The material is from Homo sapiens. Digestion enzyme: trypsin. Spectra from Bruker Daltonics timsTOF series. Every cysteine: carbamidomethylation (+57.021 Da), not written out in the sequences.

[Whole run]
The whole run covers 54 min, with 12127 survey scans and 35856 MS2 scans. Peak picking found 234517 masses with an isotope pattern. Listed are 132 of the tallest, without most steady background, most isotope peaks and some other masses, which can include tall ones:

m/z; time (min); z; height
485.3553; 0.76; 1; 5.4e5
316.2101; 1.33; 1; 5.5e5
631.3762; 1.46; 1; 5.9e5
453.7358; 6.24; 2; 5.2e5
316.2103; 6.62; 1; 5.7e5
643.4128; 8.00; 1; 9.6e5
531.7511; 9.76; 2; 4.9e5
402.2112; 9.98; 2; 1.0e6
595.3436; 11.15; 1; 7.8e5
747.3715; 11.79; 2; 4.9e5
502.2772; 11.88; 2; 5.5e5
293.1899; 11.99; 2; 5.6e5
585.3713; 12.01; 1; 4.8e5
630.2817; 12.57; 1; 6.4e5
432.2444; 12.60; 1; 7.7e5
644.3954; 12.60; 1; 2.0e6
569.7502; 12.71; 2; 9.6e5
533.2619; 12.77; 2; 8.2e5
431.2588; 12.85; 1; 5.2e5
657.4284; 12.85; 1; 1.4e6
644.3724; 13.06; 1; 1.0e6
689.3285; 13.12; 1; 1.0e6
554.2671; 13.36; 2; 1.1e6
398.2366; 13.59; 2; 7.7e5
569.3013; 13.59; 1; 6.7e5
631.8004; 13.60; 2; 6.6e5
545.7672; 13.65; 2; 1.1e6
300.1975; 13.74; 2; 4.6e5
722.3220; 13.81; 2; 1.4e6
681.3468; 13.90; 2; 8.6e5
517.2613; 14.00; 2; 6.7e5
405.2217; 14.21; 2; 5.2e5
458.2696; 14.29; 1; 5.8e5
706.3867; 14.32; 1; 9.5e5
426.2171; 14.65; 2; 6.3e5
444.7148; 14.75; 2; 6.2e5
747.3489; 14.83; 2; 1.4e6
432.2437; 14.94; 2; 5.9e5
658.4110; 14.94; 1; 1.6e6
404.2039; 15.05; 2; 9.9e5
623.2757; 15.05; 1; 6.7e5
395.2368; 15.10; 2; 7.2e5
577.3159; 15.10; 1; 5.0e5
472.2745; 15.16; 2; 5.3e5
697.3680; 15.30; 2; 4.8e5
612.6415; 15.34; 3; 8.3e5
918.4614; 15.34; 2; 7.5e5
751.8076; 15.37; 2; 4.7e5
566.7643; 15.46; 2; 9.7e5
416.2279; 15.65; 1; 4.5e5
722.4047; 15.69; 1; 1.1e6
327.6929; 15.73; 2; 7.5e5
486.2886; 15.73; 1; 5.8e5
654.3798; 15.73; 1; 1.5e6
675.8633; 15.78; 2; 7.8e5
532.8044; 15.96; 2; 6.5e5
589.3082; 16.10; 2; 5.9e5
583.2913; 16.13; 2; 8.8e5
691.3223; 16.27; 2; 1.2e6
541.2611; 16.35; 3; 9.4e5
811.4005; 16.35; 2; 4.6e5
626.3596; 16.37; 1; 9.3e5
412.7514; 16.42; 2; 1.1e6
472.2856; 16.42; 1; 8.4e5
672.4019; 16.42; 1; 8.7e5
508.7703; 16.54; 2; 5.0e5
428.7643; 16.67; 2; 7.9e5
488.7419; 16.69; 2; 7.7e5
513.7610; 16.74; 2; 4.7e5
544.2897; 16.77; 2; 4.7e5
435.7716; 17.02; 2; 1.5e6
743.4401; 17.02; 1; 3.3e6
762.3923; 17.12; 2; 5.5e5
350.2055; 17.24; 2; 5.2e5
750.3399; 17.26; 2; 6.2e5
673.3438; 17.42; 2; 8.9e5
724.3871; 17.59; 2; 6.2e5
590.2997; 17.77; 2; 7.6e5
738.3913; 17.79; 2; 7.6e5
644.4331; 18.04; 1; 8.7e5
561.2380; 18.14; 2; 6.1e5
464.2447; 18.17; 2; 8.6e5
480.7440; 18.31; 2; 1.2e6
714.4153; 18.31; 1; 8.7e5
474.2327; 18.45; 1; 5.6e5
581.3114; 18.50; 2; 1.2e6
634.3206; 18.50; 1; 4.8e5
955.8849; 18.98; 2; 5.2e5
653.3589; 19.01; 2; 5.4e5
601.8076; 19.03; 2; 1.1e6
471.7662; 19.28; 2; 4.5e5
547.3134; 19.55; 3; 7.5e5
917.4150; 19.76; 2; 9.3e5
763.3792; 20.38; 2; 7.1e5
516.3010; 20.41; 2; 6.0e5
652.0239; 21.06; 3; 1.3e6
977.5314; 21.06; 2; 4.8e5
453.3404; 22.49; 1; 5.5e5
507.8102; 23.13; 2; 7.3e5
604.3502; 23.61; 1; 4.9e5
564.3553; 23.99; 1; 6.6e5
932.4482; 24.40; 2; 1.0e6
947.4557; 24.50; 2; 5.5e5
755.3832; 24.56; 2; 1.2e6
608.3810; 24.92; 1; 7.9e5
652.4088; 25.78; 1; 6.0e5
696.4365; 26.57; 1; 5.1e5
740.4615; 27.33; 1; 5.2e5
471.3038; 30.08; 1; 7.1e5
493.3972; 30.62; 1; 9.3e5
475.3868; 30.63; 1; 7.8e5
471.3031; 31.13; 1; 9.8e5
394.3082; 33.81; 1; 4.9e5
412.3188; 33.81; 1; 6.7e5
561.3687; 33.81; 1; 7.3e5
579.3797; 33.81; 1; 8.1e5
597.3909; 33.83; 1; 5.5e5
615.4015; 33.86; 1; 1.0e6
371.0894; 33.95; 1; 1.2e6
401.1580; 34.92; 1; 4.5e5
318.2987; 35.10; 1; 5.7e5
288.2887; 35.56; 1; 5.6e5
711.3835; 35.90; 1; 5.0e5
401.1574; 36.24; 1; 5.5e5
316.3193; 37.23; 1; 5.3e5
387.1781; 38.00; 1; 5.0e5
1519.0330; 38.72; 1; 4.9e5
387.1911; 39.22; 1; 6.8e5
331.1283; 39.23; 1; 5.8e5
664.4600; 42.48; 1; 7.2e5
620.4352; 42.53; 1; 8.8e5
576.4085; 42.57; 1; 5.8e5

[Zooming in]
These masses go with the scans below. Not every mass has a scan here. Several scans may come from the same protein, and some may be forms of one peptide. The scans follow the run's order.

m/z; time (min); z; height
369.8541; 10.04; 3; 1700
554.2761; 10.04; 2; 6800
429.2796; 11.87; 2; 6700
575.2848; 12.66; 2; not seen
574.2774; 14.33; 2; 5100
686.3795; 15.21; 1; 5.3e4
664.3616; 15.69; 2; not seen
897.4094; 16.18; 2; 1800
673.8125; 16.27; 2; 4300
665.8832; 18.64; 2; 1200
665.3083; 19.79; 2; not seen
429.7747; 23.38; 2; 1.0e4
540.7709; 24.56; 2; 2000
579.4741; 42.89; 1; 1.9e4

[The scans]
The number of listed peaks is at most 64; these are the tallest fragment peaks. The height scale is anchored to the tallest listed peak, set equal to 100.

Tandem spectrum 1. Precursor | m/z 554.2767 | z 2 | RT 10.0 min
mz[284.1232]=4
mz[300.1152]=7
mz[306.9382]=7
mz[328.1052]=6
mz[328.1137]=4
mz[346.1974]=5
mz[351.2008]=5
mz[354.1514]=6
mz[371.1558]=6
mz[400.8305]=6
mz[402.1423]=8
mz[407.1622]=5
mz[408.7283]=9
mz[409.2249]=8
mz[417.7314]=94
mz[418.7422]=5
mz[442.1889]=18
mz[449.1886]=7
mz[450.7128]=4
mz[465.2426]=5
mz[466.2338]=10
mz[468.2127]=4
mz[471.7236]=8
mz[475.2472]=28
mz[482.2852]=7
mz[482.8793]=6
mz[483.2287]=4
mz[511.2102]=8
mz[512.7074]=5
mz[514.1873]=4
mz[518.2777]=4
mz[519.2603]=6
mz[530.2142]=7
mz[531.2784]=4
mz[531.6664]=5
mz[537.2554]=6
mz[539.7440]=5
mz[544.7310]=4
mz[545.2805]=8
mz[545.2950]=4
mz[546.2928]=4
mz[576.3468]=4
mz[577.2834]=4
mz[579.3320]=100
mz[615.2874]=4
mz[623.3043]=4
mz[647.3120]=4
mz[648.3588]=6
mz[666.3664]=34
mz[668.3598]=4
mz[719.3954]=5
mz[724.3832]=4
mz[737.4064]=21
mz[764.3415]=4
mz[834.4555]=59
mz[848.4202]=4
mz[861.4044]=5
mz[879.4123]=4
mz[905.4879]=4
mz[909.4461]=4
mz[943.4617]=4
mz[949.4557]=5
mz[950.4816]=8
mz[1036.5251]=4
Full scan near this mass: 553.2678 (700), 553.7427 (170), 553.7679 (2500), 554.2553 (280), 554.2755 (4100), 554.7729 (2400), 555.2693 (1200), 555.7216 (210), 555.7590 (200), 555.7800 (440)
Assignment: ASDPASPHIGR - 0.99
Assigned peaks: 284.12 (int. DPA); 371.16 (b4); 408.73 (y8-H2O(2+)); 409.22 (y8-NH3(2+)); 417.73 (y8(2+)); 442.19 (b5); 466.23 (y9-H2O(2+)); 475.25 (y9(2+)); 482.29 (y4); 511.21 (b6-H2O); 545.28 (prec-H2O(2+)); 579.33 (y5); 648.36 (y6-H2O); 666.37 (y6); 719.40 (y7-H2O); 737.41 (y7); 834.46 (y8); 1036.53 (y10)

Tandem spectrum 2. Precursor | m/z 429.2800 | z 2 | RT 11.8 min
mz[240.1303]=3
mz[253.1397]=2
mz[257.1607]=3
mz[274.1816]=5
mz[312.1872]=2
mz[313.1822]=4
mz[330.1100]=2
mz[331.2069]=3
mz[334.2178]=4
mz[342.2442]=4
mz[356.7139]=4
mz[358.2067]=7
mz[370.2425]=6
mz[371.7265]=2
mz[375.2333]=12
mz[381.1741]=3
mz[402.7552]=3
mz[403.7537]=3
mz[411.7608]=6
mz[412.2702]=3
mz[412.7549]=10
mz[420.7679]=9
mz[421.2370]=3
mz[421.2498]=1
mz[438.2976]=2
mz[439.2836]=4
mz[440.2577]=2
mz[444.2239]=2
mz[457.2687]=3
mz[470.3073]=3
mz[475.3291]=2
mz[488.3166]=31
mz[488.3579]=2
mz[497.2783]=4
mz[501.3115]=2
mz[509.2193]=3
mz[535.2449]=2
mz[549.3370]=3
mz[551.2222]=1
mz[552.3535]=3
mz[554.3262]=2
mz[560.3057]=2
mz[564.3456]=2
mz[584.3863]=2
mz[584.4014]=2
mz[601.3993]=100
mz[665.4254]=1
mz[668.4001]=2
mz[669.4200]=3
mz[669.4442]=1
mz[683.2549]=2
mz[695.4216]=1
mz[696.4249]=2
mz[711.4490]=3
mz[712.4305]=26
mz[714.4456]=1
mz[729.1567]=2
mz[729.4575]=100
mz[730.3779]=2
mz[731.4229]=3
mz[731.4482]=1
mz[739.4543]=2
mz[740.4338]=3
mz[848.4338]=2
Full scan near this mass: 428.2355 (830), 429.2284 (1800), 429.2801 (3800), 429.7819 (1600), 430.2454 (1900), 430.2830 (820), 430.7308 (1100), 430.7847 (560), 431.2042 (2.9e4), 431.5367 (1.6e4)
Assignment: KQLITVR - 0.99
Assigned peaks: 240.13 (b2-NH3); 257.16 (b2); 342.24 (a3); 358.21 (y3-NH3); 370.24 (b3); 375.23 (y3); 420.77 (prec-NH3(2+)); 470.31 (y4-H2O); 488.32 (y4); 601.40 (y5); 665.43 (b6-H2O); 711.45 (y6-H2O); 712.43 (y6-NH3); 729.46 (y6)

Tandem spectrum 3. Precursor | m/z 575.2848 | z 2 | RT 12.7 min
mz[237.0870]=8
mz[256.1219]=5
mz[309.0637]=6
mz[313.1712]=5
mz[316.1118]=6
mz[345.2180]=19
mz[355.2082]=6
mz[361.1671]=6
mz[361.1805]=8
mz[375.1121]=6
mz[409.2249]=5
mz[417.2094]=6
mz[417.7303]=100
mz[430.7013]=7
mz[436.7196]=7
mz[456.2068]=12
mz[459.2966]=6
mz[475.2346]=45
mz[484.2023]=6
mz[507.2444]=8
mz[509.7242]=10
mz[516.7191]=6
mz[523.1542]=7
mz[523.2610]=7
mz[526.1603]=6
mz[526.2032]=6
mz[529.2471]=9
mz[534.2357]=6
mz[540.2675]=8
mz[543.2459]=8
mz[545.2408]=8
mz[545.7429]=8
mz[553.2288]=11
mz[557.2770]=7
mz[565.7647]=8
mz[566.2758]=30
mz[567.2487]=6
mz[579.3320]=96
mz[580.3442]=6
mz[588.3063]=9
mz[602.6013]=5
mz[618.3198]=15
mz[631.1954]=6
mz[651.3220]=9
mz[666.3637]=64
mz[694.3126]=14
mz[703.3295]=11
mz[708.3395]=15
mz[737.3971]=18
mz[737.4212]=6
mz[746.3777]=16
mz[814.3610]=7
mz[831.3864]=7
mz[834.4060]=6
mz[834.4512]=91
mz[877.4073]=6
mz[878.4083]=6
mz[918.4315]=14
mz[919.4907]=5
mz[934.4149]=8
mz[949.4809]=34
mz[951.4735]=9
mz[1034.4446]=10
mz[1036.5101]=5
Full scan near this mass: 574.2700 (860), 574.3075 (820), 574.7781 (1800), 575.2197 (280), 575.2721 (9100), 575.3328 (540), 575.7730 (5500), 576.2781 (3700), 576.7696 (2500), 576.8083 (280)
Against scan 1, the neutral mass is about 42.02 Da heavier. Shared peaks include scan 1's y5, y6, y7, y8, y8(2+) and y10. Shifted by that mass: scan 1's b5 to 484.20.
Assignment: (+42.01)-ASDPASPHIGR - 0.85
Assigned peaks: 316.11 (b3); 345.22 (y3); 417.73 (y8(2+)); 456.21 (a5); 484.20 (b5); 566.28 (prec-H2O(2+)); 579.33 (y5); 666.36 (y6); 737.40 (y7); 834.45 (y8); 918.43 (b9); 949.48 (y9); 1036.51 (y10)

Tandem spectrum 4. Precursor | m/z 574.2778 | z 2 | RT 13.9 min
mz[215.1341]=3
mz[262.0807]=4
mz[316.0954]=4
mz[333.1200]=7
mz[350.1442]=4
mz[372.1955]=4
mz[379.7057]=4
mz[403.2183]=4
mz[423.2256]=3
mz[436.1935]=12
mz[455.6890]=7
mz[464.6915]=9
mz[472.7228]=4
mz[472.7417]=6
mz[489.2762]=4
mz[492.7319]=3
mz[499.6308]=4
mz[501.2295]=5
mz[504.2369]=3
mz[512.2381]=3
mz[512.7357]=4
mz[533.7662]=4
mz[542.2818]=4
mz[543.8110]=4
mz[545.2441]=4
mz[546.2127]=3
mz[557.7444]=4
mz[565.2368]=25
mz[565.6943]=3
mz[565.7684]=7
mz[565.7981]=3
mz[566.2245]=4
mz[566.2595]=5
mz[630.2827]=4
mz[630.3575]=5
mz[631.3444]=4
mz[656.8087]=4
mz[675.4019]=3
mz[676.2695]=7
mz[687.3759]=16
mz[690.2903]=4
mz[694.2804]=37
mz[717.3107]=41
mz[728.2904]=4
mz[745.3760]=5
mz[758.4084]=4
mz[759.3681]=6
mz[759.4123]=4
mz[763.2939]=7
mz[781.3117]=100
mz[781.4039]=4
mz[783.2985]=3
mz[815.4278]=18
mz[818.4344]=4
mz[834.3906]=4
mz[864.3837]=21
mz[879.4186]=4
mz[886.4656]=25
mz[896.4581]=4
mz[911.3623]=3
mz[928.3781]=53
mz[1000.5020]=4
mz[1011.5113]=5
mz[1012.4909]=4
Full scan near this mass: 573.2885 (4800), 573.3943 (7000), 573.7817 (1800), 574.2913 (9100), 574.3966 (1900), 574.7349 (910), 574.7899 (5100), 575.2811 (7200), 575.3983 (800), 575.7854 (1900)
Assignment: M(+15.99)NAQGNLDLR - 0.99
Assigned peaks: 262.08 (b2); 316.10 (b3-NH3); 333.12 (b3); 403.22 (y3); 565.77 (prec-NH3(2+)); 630.36 (y5); 687.38 (y6); 728.29 (b7-NH3); 815.43 (y7); 886.47 (y8); 1000.50 (y9)
Another precursor seems to contribute: GYFSEEM(+15.99)NR/2 at m/z 574.73, with 436.19 (y3); 565.24 (y4); 694.28 (y5); 781.31 (y6); 928.38 (y7)

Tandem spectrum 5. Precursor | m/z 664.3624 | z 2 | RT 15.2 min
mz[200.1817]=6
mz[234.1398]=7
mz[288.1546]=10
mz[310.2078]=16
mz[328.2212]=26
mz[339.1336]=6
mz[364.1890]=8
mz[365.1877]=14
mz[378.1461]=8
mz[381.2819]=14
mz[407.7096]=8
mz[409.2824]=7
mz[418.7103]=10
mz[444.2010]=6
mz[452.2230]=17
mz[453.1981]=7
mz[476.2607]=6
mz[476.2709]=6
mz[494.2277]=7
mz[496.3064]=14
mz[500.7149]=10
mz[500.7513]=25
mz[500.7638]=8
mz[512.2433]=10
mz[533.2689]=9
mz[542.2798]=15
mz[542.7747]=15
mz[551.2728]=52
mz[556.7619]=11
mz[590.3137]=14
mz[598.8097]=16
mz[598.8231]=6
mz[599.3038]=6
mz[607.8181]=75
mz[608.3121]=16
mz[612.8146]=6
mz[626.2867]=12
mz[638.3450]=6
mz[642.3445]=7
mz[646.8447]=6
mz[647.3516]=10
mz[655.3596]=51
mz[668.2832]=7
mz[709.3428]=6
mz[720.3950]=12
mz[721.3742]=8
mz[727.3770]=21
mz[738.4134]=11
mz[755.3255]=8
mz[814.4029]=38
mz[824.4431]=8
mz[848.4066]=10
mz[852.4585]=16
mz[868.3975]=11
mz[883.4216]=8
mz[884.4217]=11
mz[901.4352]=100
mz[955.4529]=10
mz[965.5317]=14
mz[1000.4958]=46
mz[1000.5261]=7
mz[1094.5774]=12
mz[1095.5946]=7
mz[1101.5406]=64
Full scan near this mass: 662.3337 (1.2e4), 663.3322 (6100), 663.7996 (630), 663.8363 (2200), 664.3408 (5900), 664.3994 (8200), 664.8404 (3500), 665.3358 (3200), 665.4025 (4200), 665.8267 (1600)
Assignment: LLTVSSHNLESK - 0.99
Assigned peaks: 288.15 (int. TVS); 310.21 (b3-H2O); 328.22 (b3); 364.19 (y6(2+)); 407.71 (y7(2+)); 409.28 (b4-H2O); 452.22 (int. SHNL); 476.27 (y4); 496.31 (b5-H2O); 500.75 (y9(2+)); 542.28 (y10-H2O(2+)); 542.77 (y10-NH3(2+)); 551.27 (y10(2+)); 590.31 (y5); 598.82 (y11-H2O(2+)); 599.30 (y11-NH3(2+)); 607.82 (y11(2+)); 655.36 (prec-H2O(2+)); 720.40 (b7-H2O); 727.38 (y6); 738.41 (b7); 814.40 (y7); 852.46 (b8); 883.42 (y8-H2O); 884.42 (y8-NH3); 901.44 (y8); 965.53 (b9); 1000.50 (y9); 1094.58 (b10); 1101.54 (y10)

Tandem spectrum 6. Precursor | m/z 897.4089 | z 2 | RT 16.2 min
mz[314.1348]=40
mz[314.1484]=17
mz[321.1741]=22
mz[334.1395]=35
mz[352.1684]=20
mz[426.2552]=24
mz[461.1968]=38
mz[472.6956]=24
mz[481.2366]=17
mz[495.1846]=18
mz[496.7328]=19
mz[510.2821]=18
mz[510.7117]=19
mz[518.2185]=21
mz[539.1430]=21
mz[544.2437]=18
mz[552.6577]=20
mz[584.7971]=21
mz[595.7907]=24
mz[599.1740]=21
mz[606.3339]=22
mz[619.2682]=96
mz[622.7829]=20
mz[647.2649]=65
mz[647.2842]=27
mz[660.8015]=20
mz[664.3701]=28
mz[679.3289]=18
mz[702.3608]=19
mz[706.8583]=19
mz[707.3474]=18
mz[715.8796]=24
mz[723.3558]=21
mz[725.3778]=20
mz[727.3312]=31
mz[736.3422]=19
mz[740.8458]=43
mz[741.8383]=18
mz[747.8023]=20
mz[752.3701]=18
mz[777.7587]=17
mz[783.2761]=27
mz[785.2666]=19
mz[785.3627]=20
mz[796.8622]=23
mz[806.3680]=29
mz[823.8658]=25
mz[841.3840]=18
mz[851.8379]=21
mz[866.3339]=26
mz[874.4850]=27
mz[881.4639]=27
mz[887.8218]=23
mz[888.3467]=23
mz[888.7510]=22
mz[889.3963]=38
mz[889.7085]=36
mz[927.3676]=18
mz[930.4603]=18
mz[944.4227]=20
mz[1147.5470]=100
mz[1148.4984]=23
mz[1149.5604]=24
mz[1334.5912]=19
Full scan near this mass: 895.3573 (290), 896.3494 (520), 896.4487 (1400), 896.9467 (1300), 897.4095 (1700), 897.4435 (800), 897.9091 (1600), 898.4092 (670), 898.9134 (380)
Assignment: (+42.01)-AAEFGEPTSEQTGTAAGK - 0.35
Assigned peaks: 314.13 (b3); 461.20 (b4); 518.22 (b5); 619.27 (a6); 647.26 (b6); 740.85 (y15(2+)); 796.86 (y16-NH3(2+)); 1147.55 (y12)

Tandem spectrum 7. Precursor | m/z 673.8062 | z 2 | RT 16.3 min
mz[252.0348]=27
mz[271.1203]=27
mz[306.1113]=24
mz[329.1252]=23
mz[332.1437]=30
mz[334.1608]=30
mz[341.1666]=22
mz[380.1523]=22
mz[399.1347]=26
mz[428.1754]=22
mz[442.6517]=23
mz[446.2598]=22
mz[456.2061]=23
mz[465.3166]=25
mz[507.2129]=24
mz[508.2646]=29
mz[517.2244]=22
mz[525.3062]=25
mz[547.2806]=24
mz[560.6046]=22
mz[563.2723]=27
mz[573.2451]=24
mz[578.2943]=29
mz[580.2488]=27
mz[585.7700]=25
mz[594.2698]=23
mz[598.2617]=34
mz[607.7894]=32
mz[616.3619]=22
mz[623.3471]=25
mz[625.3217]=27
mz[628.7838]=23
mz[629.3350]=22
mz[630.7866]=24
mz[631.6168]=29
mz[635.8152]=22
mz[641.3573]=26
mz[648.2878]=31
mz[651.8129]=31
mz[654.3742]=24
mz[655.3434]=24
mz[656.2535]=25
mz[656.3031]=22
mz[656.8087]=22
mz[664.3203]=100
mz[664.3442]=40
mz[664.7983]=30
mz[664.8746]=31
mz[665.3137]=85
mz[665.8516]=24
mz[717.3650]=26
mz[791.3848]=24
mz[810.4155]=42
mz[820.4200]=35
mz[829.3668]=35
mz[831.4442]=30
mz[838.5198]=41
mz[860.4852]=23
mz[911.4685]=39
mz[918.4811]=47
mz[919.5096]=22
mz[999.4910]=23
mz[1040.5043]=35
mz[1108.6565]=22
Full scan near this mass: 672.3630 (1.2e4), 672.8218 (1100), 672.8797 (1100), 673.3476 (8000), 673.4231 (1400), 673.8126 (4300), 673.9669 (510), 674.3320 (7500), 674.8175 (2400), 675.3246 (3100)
Assignment: SAM(+15.99)ETVLQYCK isolated at M+1 - 0.75
Assigned peaks: 306.11 (b3); 580.25 (y4-H2O); 594.27 (y9(2+)); 598.26 (y4); 664.80 (prec-NH3(2+)); 810.42 (y6); 911.47 (y7); 1040.50 (y8)

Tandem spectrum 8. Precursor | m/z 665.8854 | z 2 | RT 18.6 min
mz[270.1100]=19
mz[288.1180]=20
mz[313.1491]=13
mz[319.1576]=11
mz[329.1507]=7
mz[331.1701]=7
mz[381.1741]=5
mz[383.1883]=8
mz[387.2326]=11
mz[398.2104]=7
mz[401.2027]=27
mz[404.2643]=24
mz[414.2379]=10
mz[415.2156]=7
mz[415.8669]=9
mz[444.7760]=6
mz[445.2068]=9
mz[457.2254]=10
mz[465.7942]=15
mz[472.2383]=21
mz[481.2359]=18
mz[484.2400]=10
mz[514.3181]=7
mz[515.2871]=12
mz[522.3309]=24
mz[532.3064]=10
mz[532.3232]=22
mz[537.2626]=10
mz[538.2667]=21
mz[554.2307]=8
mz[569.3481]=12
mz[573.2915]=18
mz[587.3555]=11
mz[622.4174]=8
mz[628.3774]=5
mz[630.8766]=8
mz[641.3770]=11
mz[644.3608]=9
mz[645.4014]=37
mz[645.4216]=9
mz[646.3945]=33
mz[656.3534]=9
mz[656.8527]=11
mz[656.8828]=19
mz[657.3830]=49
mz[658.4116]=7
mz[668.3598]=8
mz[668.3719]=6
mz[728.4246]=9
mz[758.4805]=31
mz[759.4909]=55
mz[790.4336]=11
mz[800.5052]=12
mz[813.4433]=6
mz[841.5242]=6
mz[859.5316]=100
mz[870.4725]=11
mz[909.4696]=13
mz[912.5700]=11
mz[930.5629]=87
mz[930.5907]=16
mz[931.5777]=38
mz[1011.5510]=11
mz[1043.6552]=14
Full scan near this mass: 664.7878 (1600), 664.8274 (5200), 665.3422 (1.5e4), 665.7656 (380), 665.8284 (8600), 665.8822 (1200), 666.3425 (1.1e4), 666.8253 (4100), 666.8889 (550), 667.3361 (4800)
Assignment: ASELATLIQTKR - 0.99
Assigned peaks: 270.11 (b3-H2O); 288.12 (b3); 383.19 (b4-H2O); 387.23 (y3-NH3); 401.20 (b4); 404.26 (y3); 415.22 (int. ELAT); 465.79 (y8(2+)); 472.24 (b5); 515.29 (y4-NH3); 522.33 (y9(2+)); 532.32 (y4); 573.29 (b6); 628.38 (y5-NH3); 645.40 (y5); 656.88 (prec-H2O(2+)); 657.38 (prec-NH3(2+)); 668.36 (b7-H2O); 758.48 (y6); 841.52 (y7-H2O); 859.53 (y7); 912.57 (y8-H2O); 930.56 (y8); 1043.66 (y9)

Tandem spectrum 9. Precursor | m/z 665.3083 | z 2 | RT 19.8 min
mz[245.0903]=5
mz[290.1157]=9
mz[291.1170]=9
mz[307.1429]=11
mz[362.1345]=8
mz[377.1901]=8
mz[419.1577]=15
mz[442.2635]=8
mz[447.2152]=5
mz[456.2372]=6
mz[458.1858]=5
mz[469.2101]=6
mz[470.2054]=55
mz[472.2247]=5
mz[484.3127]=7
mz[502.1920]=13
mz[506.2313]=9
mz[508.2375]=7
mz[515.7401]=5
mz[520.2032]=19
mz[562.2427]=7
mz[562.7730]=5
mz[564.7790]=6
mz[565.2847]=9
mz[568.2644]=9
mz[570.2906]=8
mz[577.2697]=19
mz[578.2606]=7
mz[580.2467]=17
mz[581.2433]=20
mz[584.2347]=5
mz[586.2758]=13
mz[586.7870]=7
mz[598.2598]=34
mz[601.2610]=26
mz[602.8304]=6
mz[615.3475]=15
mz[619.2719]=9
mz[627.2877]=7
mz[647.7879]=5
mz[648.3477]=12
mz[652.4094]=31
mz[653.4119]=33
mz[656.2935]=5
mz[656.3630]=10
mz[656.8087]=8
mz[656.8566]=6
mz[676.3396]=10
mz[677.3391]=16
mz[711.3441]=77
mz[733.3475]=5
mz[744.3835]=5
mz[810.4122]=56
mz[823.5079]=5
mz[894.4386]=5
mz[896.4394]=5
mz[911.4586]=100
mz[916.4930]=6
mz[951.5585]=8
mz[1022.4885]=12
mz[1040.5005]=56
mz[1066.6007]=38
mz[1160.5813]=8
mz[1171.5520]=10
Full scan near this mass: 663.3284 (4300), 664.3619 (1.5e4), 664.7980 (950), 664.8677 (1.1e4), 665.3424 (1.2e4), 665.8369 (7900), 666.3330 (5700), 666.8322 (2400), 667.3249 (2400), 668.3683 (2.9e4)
Assignment: SAMETVLQYCK - 0.99
Assigned peaks: 290.12 (b3); 307.14 (y2); 362.13 (int. MET); 419.16 (b4); 442.26 (int. TVLQ); 456.24 (y7(2+)); 470.21 (y3); 502.19 (b5-H2O); 520.20 (b5); 577.27 (y9-H2O(2+)); 581.24 (y4-NH3); 586.28 (y9(2+)); 598.26 (y4); 601.26 (b6-H2O); 619.27 (b6); 656.29 (prec-H2O(2+)); 711.34 (y5); 810.41 (y6); 894.44 (y7-NH3); 911.46 (y7); 1022.49 (y8-H2O); 1040.50 (y8); 1171.55 (y9)

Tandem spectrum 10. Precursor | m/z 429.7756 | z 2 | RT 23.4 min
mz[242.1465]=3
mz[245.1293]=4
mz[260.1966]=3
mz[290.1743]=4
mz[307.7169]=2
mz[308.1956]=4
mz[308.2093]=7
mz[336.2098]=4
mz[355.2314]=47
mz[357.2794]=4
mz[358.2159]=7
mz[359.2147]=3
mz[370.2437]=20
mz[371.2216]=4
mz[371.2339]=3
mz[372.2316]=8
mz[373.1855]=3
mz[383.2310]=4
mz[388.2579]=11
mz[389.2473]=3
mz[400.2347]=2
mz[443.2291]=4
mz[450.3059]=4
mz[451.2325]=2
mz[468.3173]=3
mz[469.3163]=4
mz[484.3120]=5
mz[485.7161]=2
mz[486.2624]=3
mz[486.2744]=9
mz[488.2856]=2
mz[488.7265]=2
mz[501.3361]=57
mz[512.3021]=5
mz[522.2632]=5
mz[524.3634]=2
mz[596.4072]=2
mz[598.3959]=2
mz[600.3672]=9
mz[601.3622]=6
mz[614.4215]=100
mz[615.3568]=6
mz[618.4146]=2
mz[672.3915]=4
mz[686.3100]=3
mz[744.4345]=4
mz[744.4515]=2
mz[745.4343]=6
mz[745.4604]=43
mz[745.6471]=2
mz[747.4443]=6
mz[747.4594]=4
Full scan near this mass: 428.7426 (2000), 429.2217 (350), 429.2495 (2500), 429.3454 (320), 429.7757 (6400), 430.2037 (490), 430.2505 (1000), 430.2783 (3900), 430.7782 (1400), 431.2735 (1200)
Assignment: LMLLQIK - 0.98
Assigned peaks: 245.13 (b2); 260.20 (y2); 307.72 (y5(2+)); 355.23 (int. LLQ); 358.22 (b3); 370.24 (y3-H2O); 371.23 (y3-NH3); 388.26 (y3); 468.32 (int. LLQI); 484.31 (y4-NH3); 486.27 (int. MLLQ); 501.34 (y4); 614.42 (y5); 745.46 (y6)

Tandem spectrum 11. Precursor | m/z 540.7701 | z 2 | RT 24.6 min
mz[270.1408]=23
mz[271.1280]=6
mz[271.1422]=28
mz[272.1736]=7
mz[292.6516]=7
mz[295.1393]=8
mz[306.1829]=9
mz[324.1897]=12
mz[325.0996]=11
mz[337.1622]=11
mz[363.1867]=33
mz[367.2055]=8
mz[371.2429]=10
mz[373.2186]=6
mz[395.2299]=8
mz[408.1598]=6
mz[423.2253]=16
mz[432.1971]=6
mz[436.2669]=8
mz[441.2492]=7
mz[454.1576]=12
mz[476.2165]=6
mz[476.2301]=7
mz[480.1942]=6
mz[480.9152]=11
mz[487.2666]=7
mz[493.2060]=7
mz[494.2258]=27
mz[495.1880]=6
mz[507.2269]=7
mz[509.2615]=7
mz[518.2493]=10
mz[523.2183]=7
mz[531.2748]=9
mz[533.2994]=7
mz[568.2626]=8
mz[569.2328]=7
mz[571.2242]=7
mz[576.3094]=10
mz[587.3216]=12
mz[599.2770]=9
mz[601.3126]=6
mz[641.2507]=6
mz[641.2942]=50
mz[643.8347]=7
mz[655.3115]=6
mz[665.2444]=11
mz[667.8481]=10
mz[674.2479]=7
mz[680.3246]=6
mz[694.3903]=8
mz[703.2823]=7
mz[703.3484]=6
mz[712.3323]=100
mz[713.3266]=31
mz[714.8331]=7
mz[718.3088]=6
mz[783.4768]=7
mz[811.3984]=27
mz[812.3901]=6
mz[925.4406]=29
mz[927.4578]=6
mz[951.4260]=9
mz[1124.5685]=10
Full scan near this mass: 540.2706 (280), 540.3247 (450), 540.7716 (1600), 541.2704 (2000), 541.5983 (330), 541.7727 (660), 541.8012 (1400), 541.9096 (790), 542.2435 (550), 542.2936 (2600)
Assignment: (+42.01)-LNVAFMESK - 0.90
Assigned peaks: 270.14 (b2); 363.19 (y3); 408.16 (int. FME); 423.23 (b4-NH3); 476.22 (y4-H2O); 494.23 (y4); 495.19 (int. FMES); 587.32 (b5); 641.29 (y5); 712.33 (y6); 811.40 (y7); 925.44 (y8)

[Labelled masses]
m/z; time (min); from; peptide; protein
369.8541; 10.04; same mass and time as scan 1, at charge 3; ASDPASPHIGR; SVIL
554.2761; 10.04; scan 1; ASDPASPHIGR; SVIL
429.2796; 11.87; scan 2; KQLITVR; SVIL
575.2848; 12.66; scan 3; (+42.01)-ASDPASPHIGR; SVIL
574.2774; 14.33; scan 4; M(+15.99)NAQGNLDLR; SVIL
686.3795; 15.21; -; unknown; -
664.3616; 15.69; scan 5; LLTVSSHNLESK; PSAPL1
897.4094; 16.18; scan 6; (+42.01)-AAEFGEPTSEQTGTAAGK (only a guess); SVIL, if the peptide is right
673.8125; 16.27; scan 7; SAM(+15.99)ETVLQYCK isolated at M+1 (uncertain); SVIL, if the peptide is right
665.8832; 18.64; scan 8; ASELATLIQTKR; SVIL
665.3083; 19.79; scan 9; SAMETVLQYCK; SVIL
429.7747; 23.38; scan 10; LMLLQIK; SVIL
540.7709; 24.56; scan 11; (+42.01)-LNVAFMESK; SVIL
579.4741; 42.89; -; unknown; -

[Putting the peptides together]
- Scans 1, 2, 3, 4, 8, 9, 10 and 11: 7 peptides of Supervillin (SVIL, O95425). These scans cover residues 45-55, 1023-1032, 1188-1194, 1383-1391, 1443-1449, 1496-1507 and 2082-2092 of its 2214 residues. Scans 6 and 7 may belong here too.